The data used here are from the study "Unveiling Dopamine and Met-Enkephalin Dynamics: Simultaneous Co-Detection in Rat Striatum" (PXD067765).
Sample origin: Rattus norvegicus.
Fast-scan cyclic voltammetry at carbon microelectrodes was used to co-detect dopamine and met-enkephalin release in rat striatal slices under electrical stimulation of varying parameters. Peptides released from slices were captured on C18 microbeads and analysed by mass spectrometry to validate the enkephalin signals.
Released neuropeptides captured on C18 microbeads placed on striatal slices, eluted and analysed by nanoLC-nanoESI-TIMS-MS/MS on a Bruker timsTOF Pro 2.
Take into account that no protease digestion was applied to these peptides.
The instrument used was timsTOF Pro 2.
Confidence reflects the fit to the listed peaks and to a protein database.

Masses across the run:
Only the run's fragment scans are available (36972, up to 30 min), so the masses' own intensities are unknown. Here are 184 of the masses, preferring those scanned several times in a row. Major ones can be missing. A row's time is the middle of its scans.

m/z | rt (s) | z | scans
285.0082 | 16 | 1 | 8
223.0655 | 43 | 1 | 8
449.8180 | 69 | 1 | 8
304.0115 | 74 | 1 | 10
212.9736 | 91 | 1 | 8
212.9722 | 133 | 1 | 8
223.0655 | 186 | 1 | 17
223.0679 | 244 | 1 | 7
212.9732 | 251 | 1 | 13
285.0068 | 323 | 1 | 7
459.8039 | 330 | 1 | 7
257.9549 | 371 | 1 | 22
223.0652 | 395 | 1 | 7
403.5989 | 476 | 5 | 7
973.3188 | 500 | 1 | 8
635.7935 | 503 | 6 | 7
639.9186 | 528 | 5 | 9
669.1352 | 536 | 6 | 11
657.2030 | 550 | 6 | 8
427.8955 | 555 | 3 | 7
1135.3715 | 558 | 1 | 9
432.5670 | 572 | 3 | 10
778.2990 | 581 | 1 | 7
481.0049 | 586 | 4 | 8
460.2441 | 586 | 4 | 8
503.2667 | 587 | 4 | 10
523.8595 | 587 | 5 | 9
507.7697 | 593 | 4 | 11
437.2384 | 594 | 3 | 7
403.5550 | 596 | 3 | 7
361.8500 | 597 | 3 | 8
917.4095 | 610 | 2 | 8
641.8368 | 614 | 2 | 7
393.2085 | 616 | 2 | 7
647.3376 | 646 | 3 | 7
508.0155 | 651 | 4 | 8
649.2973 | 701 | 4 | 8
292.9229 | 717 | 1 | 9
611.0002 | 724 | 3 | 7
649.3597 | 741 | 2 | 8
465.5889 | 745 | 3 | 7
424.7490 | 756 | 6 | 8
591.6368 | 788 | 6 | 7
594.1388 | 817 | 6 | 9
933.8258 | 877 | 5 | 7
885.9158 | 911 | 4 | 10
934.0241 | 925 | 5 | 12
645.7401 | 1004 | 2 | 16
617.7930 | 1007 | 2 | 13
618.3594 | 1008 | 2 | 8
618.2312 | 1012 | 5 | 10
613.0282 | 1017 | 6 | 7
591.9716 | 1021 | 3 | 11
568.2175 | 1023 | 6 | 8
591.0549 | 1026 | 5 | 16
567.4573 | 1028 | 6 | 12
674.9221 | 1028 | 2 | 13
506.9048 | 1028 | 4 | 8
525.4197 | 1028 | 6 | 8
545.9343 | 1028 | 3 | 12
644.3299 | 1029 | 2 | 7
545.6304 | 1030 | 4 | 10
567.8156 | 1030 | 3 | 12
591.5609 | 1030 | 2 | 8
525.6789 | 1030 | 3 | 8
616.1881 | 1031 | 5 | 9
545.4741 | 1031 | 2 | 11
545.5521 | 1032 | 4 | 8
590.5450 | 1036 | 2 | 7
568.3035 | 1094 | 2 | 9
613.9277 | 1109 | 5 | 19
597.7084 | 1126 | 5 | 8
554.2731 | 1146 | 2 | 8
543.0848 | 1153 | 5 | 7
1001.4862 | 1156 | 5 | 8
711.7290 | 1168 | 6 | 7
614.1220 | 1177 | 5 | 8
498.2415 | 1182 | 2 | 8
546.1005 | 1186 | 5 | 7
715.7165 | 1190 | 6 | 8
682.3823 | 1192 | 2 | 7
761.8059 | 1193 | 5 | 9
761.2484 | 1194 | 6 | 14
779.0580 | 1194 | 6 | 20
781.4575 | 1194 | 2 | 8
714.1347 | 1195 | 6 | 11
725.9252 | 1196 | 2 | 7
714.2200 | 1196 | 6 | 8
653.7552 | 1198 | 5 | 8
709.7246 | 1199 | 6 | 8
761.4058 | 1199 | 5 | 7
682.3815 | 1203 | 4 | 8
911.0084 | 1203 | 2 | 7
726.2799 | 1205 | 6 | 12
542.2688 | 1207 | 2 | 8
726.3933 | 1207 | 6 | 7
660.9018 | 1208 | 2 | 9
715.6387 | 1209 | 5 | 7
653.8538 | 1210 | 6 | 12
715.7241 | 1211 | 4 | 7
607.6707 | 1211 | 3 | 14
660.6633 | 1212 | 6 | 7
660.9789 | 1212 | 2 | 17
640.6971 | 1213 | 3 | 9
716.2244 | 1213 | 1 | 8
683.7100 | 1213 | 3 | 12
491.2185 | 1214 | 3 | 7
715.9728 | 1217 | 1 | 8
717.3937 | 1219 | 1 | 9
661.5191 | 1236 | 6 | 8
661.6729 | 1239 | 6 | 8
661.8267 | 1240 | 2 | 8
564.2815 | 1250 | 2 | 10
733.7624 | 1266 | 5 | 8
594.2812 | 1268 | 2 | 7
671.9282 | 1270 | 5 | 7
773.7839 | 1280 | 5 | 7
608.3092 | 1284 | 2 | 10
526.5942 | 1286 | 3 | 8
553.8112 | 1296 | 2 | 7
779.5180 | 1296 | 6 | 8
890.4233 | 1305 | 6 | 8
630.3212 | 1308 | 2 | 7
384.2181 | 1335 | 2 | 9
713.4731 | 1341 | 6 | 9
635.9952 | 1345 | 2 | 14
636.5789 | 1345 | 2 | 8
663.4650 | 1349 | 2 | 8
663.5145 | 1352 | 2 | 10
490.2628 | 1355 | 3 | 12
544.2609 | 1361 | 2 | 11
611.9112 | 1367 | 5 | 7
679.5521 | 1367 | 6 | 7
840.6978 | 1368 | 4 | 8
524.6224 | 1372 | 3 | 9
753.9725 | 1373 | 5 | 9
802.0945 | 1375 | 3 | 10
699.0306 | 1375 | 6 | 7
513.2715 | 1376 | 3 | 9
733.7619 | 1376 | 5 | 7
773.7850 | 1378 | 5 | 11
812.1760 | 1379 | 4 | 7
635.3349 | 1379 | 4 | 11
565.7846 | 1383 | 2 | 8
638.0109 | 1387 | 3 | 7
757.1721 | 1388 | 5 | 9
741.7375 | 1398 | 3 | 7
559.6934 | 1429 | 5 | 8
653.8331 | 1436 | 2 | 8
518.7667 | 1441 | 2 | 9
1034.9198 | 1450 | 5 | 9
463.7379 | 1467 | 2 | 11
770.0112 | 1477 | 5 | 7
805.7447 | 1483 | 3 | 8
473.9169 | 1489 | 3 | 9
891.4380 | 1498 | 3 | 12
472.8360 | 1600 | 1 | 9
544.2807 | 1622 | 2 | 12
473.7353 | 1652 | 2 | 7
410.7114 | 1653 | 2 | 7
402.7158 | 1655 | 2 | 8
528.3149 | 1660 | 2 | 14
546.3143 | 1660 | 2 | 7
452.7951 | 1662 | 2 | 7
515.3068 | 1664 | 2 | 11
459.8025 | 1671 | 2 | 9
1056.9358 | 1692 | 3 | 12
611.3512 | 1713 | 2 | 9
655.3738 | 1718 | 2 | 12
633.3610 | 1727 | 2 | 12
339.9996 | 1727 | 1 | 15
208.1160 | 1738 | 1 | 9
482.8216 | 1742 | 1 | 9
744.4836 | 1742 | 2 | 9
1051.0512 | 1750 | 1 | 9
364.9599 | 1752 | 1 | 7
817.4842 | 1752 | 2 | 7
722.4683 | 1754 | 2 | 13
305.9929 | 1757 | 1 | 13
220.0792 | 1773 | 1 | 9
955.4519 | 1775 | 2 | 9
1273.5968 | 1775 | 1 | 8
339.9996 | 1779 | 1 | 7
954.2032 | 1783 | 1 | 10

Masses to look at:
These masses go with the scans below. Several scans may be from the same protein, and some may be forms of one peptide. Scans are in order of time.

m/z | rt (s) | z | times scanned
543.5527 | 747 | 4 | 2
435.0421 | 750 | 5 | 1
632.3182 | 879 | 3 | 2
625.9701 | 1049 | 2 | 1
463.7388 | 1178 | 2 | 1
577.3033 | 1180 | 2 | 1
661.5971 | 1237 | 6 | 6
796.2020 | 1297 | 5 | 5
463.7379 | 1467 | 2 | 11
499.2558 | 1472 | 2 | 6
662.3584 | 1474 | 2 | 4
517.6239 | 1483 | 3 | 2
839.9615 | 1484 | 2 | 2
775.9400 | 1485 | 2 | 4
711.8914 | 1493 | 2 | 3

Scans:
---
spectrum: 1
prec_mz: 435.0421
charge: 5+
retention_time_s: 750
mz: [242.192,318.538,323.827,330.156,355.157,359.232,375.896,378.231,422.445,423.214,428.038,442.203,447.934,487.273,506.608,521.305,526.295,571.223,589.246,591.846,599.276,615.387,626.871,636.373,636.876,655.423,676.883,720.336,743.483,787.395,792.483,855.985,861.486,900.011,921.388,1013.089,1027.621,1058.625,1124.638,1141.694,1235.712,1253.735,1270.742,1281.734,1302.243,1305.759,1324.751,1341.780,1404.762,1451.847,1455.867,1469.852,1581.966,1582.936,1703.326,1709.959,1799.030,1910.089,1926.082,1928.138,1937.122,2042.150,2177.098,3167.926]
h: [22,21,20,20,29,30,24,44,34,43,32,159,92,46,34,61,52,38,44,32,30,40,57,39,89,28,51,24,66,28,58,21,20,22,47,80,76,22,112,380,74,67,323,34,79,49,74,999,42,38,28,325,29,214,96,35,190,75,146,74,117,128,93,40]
Fragment annotation:
ion	m/z
y11	1341.780
y9	1141.694
y12	1469.852
y10	1270.742
y13	1582.936
y15	1799.030
b4-H2O	442.203
y17	2042.150
y9-NH3	1124.638
y11+++	447.934
y17-NH3++	1013.089
y16-NH3	1910.089
y11-NH3	1324.751
y10-NH3	1253.735
y6	743.483
y10-H2O++	626.871
b5	589.246
y5	615.387
y12-H2O	1451.847
b5-H2O	571.223
y3	359.232
b3-H2O	355.157
y15++	900.011
Candidates, best first:
- (+42.01)-SDKSELKAELERKKQRLA, 99%
Source protein: Cytoplasmic dynein 1 intermediate chain 2 (Dync1i2, Q62871)

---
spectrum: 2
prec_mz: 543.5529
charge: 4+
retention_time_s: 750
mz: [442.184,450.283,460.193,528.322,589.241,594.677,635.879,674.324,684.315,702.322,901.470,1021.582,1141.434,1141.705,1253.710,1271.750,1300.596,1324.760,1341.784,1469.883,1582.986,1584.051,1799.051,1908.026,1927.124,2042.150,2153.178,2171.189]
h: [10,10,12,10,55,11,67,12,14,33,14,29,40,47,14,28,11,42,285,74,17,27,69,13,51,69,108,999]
Same neutral mass as scan 1, in a different charge state and at about the same time. Shared peaks include scan 1's b5, y9, y11, y12, y15 and y17.
Fragment annotation:
ion	m/z
parent	2171.189
y11	1341.784
y12	1469.883
y17	2042.150
y15	1799.051
y10++	635.879
b5	589.241
y16	1927.124
y9	1141.705
y11-NH3	1324.760
b6	702.322
y17++	1021.582
y13	1582.986
b8	901.470
y10-NH3	1253.710
b6-H2O	684.315
b4	460.193
a6	674.324
y13+++	528.322
b4-H2O	442.184
Candidates, best first:
- (+42.01)-SDKSELKAELERKKQRLA, 99%
Source protein: Cytoplasmic dynein 1 intermediate chain 2 (Dync1i2, Q62871)

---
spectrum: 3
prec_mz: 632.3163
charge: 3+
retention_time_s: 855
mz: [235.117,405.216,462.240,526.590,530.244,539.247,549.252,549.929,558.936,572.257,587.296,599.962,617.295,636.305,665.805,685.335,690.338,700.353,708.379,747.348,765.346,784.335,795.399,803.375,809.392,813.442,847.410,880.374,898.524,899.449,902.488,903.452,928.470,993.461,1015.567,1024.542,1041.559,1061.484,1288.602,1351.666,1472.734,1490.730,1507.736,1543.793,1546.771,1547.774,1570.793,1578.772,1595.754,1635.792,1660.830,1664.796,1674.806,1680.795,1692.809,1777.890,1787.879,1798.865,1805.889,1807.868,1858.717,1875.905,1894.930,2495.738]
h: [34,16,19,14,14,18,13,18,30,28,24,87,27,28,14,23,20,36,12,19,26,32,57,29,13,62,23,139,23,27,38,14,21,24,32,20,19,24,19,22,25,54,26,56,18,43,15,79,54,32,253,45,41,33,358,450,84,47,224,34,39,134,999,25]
Fragment annotation:
ion	m/z
parent	1894.930
a18	1777.890
b17	1692.809
y17	1660.830
b18	1805.889
b9	880.374
y18+++	599.962
b18-H2O	1787.879
b15	1578.772
y16++	795.399
y15	1490.730
a17	1664.796
b17-H2O	1674.806
y9	902.488
b2	235.117
b16	1635.792
y10	1015.567
b7	636.305
y18++	899.449
b8	765.346
b14	1507.736
y15-H2O	1472.734
b10	993.461
b5	462.240
b8-H2O	747.348
b4	405.216
b18++	903.452
b16-H2O++	809.392
Candidates, best first:
- PHAVGSSEDLKKEEAGGIA, 99%
Source protein: D(1A) dopamine receptor (Drd1, P18901)

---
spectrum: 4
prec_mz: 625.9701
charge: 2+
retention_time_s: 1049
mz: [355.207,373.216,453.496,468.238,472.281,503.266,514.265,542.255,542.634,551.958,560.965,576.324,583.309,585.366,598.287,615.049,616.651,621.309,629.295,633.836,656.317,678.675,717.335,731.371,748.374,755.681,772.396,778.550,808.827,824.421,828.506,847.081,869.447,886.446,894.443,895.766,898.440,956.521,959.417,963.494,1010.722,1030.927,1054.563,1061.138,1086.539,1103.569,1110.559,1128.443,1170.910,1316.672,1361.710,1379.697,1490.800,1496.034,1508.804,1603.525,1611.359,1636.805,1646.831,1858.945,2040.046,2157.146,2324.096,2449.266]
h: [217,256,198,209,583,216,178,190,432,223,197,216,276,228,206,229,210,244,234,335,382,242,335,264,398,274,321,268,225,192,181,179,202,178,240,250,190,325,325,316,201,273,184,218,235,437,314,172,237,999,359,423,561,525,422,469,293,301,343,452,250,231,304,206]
Fragment annotation: none
Candidates, best first: no peptide assigned

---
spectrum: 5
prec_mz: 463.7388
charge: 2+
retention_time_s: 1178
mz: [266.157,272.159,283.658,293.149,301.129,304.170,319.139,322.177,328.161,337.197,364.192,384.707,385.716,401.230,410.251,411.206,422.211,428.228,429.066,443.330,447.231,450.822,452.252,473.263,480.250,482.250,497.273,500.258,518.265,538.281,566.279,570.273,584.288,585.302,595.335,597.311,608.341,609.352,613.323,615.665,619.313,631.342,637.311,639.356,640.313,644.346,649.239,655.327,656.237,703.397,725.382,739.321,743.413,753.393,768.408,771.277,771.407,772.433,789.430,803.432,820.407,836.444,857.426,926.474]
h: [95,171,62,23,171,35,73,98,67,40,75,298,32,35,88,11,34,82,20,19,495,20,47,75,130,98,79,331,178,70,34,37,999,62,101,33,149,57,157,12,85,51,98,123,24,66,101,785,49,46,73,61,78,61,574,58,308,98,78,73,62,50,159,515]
Fragment annotation:
ion	m/z
y4	584.288
y5	655.327
y6	768.408
parent	926.474
y3	447.231
internal-AHKY	500.258
b7	771.407
y6++	384.707
b3	272.159
y2-H2O	301.129
b6	608.341
b5	480.250
internal-HK	266.157
a7	743.413
y2	319.139
y5++	328.161
b7-H2O	753.393
b6 iso1	609.352
a5	452.252
internal-AHK	337.197
y4-H2O	566.279
Candidates, best first:
- SALAHKYH, 98%
Source protein: Hemoglobin subunit beta-1 (Hbb, P02091) (or a close relative)

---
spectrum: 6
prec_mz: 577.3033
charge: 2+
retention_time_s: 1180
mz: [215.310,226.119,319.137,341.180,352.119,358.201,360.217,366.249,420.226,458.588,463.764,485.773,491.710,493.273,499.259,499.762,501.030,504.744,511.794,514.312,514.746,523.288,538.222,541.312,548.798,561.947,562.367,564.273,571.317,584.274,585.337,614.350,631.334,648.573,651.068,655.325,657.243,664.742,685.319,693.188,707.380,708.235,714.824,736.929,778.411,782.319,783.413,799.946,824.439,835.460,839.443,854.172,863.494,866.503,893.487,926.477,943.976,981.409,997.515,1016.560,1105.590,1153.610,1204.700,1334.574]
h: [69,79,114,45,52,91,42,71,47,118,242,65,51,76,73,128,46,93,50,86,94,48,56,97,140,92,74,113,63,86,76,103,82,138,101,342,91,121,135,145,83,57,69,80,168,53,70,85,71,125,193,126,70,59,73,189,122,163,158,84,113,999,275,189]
Against scan 5, this peptide measures about 227.13 Da heavier. Shared peaks include scan 5's y2 and y5. Moved by the same mass: scan 5's b5 to 707.380 (b8 here), b6 to 835.460 (b9 here).
Fragment annotation:
ion	m/z
parent	1153.610
y5	655.325
y7	839.443
y8	926.477
y9	997.515
y10++	548.798
b10++	499.762
b9	835.460
y2	319.137
b8	707.380
y9++	499.259
y7++	420.226
Candidates, best first:
- GVASALAHKYH, 99%
Source protein: Hemoglobin subunit beta-1 (Hbb, P02091) (or a close relative)

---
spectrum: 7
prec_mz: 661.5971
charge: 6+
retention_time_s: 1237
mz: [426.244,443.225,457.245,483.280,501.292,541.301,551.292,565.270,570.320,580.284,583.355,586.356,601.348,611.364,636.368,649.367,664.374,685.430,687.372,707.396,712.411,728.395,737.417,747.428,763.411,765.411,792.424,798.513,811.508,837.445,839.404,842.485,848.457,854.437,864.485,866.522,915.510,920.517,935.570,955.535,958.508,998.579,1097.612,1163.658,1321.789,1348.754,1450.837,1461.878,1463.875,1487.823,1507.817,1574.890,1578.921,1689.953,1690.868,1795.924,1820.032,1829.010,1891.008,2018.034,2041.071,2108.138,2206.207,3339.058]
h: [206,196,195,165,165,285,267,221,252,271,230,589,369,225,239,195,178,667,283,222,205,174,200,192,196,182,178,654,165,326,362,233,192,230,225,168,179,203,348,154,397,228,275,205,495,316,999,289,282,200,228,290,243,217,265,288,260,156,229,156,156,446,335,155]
Fragment annotation: none
Candidates, best first: unknown

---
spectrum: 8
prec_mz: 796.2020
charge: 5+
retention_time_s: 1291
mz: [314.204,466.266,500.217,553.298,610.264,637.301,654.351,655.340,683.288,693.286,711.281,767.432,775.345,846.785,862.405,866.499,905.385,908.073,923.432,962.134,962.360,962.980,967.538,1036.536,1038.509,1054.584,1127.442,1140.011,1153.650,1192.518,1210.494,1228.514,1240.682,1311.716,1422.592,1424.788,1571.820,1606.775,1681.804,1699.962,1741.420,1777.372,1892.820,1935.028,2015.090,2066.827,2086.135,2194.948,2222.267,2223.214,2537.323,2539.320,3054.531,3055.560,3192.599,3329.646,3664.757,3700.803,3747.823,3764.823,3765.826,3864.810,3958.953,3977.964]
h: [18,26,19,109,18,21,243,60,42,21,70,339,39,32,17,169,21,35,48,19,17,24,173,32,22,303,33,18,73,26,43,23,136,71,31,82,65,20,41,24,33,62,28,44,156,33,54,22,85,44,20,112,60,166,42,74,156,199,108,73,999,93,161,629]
Fragment annotation: none
Candidates, best first: no peptide assigned

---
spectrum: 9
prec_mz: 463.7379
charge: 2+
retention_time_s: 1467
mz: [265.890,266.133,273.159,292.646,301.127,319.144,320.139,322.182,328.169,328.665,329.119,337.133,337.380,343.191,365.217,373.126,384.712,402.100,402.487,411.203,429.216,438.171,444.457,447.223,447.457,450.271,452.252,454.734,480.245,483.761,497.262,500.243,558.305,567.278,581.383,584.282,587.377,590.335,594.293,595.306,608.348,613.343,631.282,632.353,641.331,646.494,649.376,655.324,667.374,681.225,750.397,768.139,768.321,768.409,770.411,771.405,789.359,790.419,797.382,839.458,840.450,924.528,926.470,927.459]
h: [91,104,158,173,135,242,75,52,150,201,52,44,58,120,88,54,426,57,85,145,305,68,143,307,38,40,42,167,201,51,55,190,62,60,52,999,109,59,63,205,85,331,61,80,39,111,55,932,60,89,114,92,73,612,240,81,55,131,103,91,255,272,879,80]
Same precursor as scan 5, but 5 min later. Recurring here: that scan's b7, y2, y3, y4, y5, y5++, y6 and y6++.
Fragment annotation:
ion	m/z
y4	584.282
y5	655.324
parent	926.470
y6	768.409
y6++	384.712
y3	447.223
y3-H2O	429.216
y2	319.144
b5	480.245
y4++	292.646
parent-H2O++	454.734
y5++	328.169
y2-H2O	301.127
b4	343.191
y7	839.458
b6	608.348
b7	771.405
parent iso1	927.459
y4-NH3	567.278
b6-H2O	590.335
internal-LAH	322.182
a5	452.252
internal-LAHK	450.271
Candidates, best first:
- SALAHKYH, 99%
Source protein: Hemoglobin subunit beta-1 (Hbb, P02091) (or a close relative)

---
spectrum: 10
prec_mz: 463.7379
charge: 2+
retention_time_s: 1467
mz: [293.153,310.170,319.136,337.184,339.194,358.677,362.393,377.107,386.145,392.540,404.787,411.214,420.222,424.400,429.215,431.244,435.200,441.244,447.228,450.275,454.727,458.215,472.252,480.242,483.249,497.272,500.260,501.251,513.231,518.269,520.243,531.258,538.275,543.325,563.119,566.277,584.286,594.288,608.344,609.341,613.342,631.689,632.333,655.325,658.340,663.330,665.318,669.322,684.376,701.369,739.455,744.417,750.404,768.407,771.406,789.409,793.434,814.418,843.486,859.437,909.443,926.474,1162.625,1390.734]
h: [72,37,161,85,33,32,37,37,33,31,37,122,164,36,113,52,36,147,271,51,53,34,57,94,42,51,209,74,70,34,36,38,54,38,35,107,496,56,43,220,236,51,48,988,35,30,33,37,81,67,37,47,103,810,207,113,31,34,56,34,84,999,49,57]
Same precursor as scan 9 and at about the same time. Recurring here: scan 9's b6, b7, y2, y3, y4, y5 and y6.
Fragment annotation:
ion	m/z
parent	926.474
y5	655.325
y6	768.407
y4	584.286
y3	447.228
internal-AHKY	500.260
b7	771.406
y7++	420.222
y2	319.136
y3-H2O	429.215
y4-H2O	566.277
internal-LAHK	450.275
b6	608.344
Candidates, best first:
- SALAHKYH, 99%
Source protein: Hemoglobin subunit beta-1 (Hbb, P02091) (or a close relative)

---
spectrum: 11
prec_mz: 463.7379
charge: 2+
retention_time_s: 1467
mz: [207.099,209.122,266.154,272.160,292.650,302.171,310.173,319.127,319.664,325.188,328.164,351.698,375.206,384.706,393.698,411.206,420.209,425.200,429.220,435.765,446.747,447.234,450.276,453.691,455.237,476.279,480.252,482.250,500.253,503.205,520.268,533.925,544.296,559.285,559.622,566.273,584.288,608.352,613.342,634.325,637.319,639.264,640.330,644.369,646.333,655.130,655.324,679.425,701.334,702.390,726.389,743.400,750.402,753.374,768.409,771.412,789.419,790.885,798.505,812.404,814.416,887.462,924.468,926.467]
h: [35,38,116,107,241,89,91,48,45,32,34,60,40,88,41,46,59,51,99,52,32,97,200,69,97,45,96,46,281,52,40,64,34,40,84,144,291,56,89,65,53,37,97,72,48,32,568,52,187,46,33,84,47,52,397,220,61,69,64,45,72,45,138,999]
The same precursor as scan 9 and at about the same time. Shared peaks include scan 9's b7, y3, y4, y4++, y5, y5++, y6 and y6++.
Fragment annotation:
ion	m/z
parent	926.467
y5	655.324
y6	768.409
y4	584.288
internal-AHKY	500.253
y4++	292.650
b7	771.412
internal-LAHK	450.276
y4-H2O	566.273
b3	272.160
y3-H2O	429.220
y3	447.234
parent-NH3++	455.237
b5	480.252
y6++	384.706
b6	608.352
b7-H2O	753.374
y2	319.127
y5-NH3++	319.664
y5++	328.164
b4-H2O	325.188
Candidates, best first:
- SALAHKYH, 98%
Source protein: Hemoglobin subunit beta-1 (Hbb, P02091) (or a close relative)

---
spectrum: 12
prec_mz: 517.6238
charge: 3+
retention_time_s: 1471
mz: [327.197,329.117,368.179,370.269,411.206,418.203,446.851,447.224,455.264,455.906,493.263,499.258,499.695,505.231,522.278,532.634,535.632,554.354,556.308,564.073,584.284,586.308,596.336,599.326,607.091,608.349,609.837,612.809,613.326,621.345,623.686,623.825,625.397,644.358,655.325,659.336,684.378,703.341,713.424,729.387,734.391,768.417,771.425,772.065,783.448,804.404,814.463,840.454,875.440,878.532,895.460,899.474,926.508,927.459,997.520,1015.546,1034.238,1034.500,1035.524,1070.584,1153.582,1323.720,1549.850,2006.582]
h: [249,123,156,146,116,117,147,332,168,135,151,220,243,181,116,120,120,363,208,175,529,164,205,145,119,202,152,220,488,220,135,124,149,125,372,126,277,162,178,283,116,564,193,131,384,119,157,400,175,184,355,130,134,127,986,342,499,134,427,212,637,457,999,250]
Relative to scan 6, the neutral mass is about 397.26 Da heavier. Shared peaks include that scan's y5, y9 and y9++. Shifted by that mass: scan 6's y8 to 1323.720 (y13 here).
Fragment annotation:
ion	m/z
y9	997.520
y11	1153.582
y6	768.417
y4	584.284
y13	1323.720
b9	783.448
y5	655.325
b6	554.354
y3	447.224
internal-VVAG	327.197
y12++	612.809
y9++	499.258
b13-NH3++	608.349
b10-H2O	878.532
b7	625.397
y8	926.508
Candidates, best first:
- KVVAGVASALAHKYH, 99%
Source protein: Hemoglobin subunit beta-1 (Hbb, P02091) (or a close relative)

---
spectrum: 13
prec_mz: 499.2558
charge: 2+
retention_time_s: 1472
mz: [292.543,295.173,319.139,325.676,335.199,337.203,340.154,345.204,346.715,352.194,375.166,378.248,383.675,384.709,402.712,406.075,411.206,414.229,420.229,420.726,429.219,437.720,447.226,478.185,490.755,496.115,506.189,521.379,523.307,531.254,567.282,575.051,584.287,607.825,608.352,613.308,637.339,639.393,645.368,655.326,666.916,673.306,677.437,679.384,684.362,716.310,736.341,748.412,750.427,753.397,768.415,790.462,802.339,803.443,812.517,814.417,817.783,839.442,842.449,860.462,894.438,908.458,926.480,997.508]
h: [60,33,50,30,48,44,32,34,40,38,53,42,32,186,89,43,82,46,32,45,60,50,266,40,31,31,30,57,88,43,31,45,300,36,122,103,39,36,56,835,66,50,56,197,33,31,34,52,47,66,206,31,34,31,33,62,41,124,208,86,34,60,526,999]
Against scan 5, this peptide measures about 71.03 Da heavier. The peaks in common include that scan's y2, y3, y4, y5, y6 and y6++. Shifted by that mass: scan 5's b6 to 679.384 (b7 here), b7 to 842.449 (b8 here).
Fragment annotation:
ion	m/z
parent	997.508
y5	655.326
y8	926.480
y4	584.287
y3	447.226
b8	842.449
y6	768.415
b7	679.384
y6++	384.709
y7	839.442
y3-H2O	429.219
y8-H2O	908.458
y2	319.139
b5	414.229
y7++	420.229
parent-NH3++	490.755
Candidates, best first:
- ASALAHKYH, 99%
Source protein: Hemoglobin subunit beta-1 (Hbb, P02091) (or a close relative)

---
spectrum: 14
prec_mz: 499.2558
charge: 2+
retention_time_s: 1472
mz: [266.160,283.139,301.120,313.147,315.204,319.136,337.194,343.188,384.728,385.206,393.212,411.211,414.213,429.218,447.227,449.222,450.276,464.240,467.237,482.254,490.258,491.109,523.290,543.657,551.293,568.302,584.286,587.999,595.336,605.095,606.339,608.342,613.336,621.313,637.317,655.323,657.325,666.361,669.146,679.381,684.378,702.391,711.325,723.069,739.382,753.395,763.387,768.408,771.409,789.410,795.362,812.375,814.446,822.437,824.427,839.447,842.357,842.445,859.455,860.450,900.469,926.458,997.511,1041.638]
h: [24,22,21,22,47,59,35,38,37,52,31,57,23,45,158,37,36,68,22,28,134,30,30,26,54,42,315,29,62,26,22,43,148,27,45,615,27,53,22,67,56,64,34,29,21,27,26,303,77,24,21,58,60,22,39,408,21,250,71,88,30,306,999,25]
The same precursor as scan 13 and at about the same time. The peaks in common include scan 13's b7, b8, y2, y3, y4, y5, y6 and y7.
Fragment annotation:
ion	m/z
parent	997.511
y5	655.323
y7	839.447
y4	584.286
y8	926.458
y6	768.408
b8	842.445
y3	447.227
parent-H2O++	490.258
b7	679.381
a8	814.446
y2	319.136
b6	551.293
a4	315.204
y3-H2O	429.218
b8-H2O	824.427
b4	343.188
internal-LAHK	450.276
internal-AHK	337.194
a6	523.290
internal-HK	266.160
y7-NH3	822.437
Candidates, best first:
- ASALAHKYH, 99%
Source protein: Hemoglobin subunit beta-1 (Hbb, P02091) (or a close relative)

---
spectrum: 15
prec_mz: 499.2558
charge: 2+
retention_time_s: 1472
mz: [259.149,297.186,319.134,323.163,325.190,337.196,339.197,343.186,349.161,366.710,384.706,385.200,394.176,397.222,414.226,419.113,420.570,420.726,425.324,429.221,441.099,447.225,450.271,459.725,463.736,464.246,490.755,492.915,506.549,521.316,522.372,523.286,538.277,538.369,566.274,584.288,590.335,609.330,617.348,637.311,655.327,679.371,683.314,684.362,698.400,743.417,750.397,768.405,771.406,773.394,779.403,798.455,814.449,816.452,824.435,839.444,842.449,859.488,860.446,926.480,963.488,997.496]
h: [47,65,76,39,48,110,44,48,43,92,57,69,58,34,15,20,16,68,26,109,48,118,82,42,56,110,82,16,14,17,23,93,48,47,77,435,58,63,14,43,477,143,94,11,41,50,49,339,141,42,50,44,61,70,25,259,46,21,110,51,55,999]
The same precursor as scan 13 and at about the same time. Recurring here: that scan's y2, y3, y4, y5, y6, y6++, y7 and y8.
Fragment annotation:
ion	m/z
parent	997.496
y5	655.327
y4	584.288
y6	768.405
y7	839.444
b7	679.371
y3	447.225
internal-AHK	337.196
y3-H2O	429.221
internal-LAHK	450.271
parent-NH3++	490.755
y4-H2O	566.274
y2	319.134
a8	814.449
y6++	384.706
y8++	463.736
y8	926.480
b4	343.186
b4-H2O	325.190
b8	842.449
b8-H2O	824.435
b5	414.226
Candidates, best first:
- ASALAHKYH, 99%
Source protein: Hemoglobin subunit beta-1 (Hbb, P02091) (or a close relative)

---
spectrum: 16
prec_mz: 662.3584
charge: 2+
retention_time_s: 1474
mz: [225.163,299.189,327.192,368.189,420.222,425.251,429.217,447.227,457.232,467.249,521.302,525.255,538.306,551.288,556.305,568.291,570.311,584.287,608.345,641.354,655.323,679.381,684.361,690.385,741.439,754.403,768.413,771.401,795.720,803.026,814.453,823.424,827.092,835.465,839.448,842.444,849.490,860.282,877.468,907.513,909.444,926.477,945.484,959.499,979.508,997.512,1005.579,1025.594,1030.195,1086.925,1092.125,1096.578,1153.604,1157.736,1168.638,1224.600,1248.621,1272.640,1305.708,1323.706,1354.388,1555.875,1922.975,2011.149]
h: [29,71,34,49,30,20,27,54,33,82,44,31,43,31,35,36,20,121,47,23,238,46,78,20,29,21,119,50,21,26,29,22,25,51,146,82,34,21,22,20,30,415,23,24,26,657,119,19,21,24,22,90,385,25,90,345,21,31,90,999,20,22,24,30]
Against scan 6, the neutral mass is about 170.11 Da heavier. The peaks in common include scan 6's y5, y7, y7++, y8 and y9. Shifted by that mass: that scan's b9 to 1005.579 (b11 here).
Fragment annotation:
ion	m/z
parent	1323.706
y9	997.512
y8	926.477
y11	1153.604
y5	655.323
y7	839.448
y4	584.287
y6	768.413
b11	1005.579
y10	1096.578
b12	1168.638
b6-H2O	467.249
y3	447.227
b7-H2O	538.306
y11-H2O++	568.291
b7	556.305
b4	327.192
a10	849.490
y8-NH3	909.444
y7++	420.222
y3-H2O	429.217
y9-H2O	979.508
b10	877.468
Candidates, best first:
- VAGVASALAHKYH, 99%
Source protein: Hemoglobin subunit beta-1 (Hbb, P02091) (or a close relative)

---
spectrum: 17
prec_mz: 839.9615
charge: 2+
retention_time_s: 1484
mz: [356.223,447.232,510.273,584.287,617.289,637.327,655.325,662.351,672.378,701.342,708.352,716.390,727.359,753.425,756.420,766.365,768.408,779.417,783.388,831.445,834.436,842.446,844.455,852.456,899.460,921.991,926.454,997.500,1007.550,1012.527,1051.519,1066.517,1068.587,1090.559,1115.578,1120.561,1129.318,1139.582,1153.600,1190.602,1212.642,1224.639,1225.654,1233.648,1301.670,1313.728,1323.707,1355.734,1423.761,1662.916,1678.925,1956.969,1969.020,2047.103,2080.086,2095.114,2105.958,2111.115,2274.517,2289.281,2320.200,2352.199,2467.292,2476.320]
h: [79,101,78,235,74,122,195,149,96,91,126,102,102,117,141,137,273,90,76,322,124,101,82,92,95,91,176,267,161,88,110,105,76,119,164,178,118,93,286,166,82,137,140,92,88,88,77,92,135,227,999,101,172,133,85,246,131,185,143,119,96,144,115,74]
Compared with scan 12, the neutral mass is about 128.06 Da heavier. The peaks in common include scan 12's y3, y4, y5, y6, y9, y11 and y13.
Fragment annotation:
ion	m/z
parent	1678.925
parent-NH3++	831.445
y11	1153.600
y6	768.408
y9	997.500
y4	584.287
y5	655.325
y13++	662.351
y12 iso1	1225.654
y12	1224.639
b15-H2O++	753.425
y3	447.232
b14-NH3++	672.378
b3	356.223
y13	1323.707
Candidates, best first:
- QKVVAGVASALAHKYH, 99%
Source protein: Hemoglobin subunit beta-1 (Hbb, P02091) (or a close relative)

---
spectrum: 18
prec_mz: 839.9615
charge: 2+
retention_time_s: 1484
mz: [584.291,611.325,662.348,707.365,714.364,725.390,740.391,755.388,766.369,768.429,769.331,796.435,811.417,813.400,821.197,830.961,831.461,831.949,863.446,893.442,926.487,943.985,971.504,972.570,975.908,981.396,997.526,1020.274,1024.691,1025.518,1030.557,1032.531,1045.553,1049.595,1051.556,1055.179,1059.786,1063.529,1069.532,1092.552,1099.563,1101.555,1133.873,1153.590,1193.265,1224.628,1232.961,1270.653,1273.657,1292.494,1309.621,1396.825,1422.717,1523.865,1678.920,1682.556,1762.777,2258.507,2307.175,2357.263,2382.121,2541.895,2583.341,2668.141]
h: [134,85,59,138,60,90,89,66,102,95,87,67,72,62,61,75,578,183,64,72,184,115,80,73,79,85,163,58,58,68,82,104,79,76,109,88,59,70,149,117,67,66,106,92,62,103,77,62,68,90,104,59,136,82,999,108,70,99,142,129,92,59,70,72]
Same precursor as scan 17 and at about the same time. Shared peaks include scan 17's y4, y11, y12 and y13++.
Fragment annotation:
ion	m/z
parent	1678.920
parent-NH3++	831.461
y8	926.487
parent-NH3++ iso1	831.949
y9	997.526
y4	584.291
y12	1224.628
y6	768.429
y11	1153.590
b15	1523.865
parent-H2O++	830.961
y13++	662.348
Candidates, best first:
- QKVVAGVASALAHKYH, 99%
Source protein: Hemoglobin subunit beta-1 (Hbb, P02091) (or a close relative)

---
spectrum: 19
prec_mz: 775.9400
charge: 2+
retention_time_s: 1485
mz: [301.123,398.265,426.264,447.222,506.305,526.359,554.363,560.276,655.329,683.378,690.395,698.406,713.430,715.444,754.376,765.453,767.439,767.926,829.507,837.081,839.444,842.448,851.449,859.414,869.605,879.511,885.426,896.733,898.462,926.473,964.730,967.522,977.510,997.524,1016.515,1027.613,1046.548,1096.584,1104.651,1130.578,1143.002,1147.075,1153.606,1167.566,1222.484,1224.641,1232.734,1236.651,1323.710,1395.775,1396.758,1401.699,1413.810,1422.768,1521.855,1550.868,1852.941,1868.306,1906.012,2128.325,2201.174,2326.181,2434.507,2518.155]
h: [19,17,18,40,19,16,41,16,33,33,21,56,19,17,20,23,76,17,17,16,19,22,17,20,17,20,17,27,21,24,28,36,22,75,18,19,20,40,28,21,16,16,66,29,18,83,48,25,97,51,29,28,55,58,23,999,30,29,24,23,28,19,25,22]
Same neutral mass as scan 12, in a different charge state and at about the same time. The peaks in common include scan 12's b6, y3, y5, y9, y11 and y13.
Fragment annotation:
ion	m/z
parent	1550.868
y13	1323.710
y12	1224.641
parent-NH3++	767.439
y9	997.524
y11	1153.606
y14	1422.768
b14++	698.406
b14	1395.775
b13	1232.734
b6	554.363
y10	1096.584
y3	447.222
y5	655.329
b14 iso1	1396.758
b12	1104.651
y8	926.473
b9-H2O	765.453
b10-NH3	879.511
y2-H2O	301.123
y7	839.444
b4	398.265
Candidates, best first:
- KVVAGVASALAHKYH, 99%
Source protein: Hemoglobin subunit beta-1 (Hbb, P02091) (or a close relative)

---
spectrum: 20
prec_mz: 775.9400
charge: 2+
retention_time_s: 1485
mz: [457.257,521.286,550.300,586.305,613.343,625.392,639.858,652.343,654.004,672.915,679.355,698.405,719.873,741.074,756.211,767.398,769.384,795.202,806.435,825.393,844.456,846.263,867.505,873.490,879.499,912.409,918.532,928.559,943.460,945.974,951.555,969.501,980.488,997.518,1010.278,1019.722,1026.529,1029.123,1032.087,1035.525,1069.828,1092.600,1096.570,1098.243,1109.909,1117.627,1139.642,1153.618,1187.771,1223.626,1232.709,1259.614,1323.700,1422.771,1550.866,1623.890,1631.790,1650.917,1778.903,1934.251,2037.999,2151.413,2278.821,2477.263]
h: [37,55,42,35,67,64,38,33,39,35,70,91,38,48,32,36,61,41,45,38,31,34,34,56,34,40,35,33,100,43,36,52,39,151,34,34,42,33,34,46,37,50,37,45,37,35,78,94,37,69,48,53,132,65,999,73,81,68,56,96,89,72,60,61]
Same precursor as scan 19 and at about the same time. The peaks in common include scan 19's b13, b14++, y9, y10, y11, y13 and y14.
Fragment annotation:
ion	m/z
parent	1550.866
y9	997.518
y13	1323.700
y11	1153.618
b14++	698.405
y14	1422.771
b7	625.392
b13	1232.709
y9-NH3	980.488
y10	1096.570
parent-NH3++	767.398
b10-NH3	879.499
Candidates, best first:
- KVVAGVASALAHKYH, 99%
Source protein: Hemoglobin subunit beta-1 (Hbb, P02091) (or a close relative)

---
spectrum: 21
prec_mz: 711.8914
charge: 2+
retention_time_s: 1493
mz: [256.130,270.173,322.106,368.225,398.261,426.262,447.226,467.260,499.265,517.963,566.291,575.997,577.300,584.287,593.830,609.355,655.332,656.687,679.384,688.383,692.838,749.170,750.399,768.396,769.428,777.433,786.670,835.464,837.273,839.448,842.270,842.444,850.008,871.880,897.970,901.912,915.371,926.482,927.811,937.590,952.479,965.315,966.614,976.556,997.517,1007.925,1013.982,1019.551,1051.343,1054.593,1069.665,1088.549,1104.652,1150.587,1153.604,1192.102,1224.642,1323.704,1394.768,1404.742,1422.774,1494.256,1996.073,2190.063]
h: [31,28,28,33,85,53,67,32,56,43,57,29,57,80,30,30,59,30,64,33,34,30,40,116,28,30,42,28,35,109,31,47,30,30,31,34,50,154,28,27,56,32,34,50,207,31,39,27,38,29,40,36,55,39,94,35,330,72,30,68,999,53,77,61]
Compared with scan 16, this peptide measures about 99.07 Da heavier. The peaks in common include scan 16's y3, y4, y5, y6, y7, y8, y9 and y11. Shifted by that mass: that scan's b4 to 426.262 (b5 here), b10 to 976.556 (b11 here), b11 to 1104.652 (b12 here).
Fragment annotation:
ion	m/z
parent	1422.774
y12	1224.642
y9	997.517
y8	926.482
y6	768.396
y7	839.448
y11	1153.604
y4	584.287
y13	1323.704
y3	447.226
y5	655.332
y11++	577.300
y9++	499.265
b12	1104.652
b5	426.262
b11	976.556
b3	270.173
Candidates, best first:
- VVAGVASALAHKYH, 99%
Source protein: Hemoglobin subunit beta-1 (Hbb, P02091) (or a close relative)

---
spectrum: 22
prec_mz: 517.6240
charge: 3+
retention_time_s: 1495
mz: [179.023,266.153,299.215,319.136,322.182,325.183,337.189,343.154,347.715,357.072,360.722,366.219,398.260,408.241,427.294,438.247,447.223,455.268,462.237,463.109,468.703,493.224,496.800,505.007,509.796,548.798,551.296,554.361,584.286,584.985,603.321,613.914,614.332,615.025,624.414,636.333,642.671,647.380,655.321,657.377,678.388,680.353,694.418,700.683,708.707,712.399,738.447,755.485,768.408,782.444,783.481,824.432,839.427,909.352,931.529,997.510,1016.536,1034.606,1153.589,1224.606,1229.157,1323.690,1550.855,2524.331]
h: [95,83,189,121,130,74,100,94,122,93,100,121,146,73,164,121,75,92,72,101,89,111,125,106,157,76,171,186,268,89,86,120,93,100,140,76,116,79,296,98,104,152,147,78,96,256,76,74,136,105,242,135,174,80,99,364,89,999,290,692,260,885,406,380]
Same precursor as scan 12 and at about the same time. Recurring here: scan 12's b6, y3, y4, y5, y6, y9 and y11.
Fragment annotation:
ion	m/z
y13	1323.690
y12	1224.606
parent	1550.855
y9	997.510
y5	655.321
y11	1153.589
y4	584.286
b9	783.481
b6	554.361
y7	839.427
b8-H2O	694.418
b4	398.260
y6	768.408
internal-LAH	322.182
b8-H2O++	347.715
y2	319.136
internal-AHK	337.189
y10++	548.798
y3	447.223
Candidates, best first:
- KVVAGVASALAHKYH, 99%
Source protein: Hemoglobin subunit beta-1 (Hbb, P02091) (or a close relative)

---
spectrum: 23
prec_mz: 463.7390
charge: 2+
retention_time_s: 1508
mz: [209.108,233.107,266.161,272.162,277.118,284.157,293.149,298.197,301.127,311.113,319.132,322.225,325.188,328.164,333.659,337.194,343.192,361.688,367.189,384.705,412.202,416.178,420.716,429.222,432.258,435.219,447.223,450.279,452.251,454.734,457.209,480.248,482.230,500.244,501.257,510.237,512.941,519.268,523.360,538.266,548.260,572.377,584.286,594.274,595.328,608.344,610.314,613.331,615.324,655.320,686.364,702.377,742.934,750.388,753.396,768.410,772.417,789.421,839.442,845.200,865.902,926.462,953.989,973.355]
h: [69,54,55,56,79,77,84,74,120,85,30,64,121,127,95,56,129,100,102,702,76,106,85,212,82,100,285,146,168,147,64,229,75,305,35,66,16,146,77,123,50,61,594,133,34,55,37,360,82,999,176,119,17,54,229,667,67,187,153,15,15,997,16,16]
The same precursor as scan 5, but 6 min later. Recurring here: that scan's b6, y2, y3, y4, y5, y5++, y6 and y6++.
Fragment annotation:
ion	m/z
y5	655.320
parent	926.462
y6++	384.705
y6	768.410
y4	584.286
y3	447.223
b7-H2O	753.396
b5	480.248
y3-H2O	429.222
a5	452.251
y7	839.442
parent-H2O++	454.734
internal-LAHK	450.279
b4	343.192
y5++	328.164
b4-H2O	325.188
y2-H2O	301.127
internal-AHK	337.194
b3	272.162
internal-HK	266.161
b6	608.344
y2	319.132
Candidates, best first:
- SALAHKYH, 95%
Source protein: Hemoglobin subunit beta-1 (Hbb, P02091) (or a close relative)

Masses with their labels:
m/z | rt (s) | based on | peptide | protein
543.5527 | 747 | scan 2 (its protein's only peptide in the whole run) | (+42.01)-SDKSELKAELERKKQRLA | Dync1i2 (rests on one peptide)
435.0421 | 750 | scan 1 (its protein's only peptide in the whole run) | (+42.01)-SDKSELKAELERKKQRLA | Dync1i2 (rests on one peptide)
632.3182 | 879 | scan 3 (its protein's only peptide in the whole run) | PHAVGSSEDLKKEEAGGIA | Drd1 (rests on one peptide)
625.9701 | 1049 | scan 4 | unlabelled | -
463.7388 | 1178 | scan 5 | SALAHKYH | Hbb (or a close relative)
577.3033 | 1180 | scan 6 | GVASALAHKYH | Hbb (or a close relative)
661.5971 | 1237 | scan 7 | unlabelled | -
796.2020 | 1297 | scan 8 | unlabelled | -
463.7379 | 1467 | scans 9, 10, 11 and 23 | SALAHKYH | Hbb (or a close relative)
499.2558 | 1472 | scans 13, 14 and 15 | ASALAHKYH | Hbb (or a close relative)
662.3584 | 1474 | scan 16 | VAGVASALAHKYH | Hbb (or a close relative)
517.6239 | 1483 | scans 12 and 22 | KVVAGVASALAHKYH | Hbb (or a close relative)
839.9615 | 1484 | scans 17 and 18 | QKVVAGVASALAHKYH | Hbb (or a close relative)
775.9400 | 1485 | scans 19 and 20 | KVVAGVASALAHKYH | Hbb (or a close relative)
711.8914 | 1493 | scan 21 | VVAGVASALAHKYH | Hbb (or a close relative)

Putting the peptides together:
- Scans 5, 6, 9, 10, 11, 12, 13, 14, 15, 16, 17, 18, 19, 20, 21, 22 and 23: 7 peptides of Hemoglobin subunit beta-1 (Hbb, P02091). These scans cover residues 132-147 of its 147 residues. Each could also come from a close relative.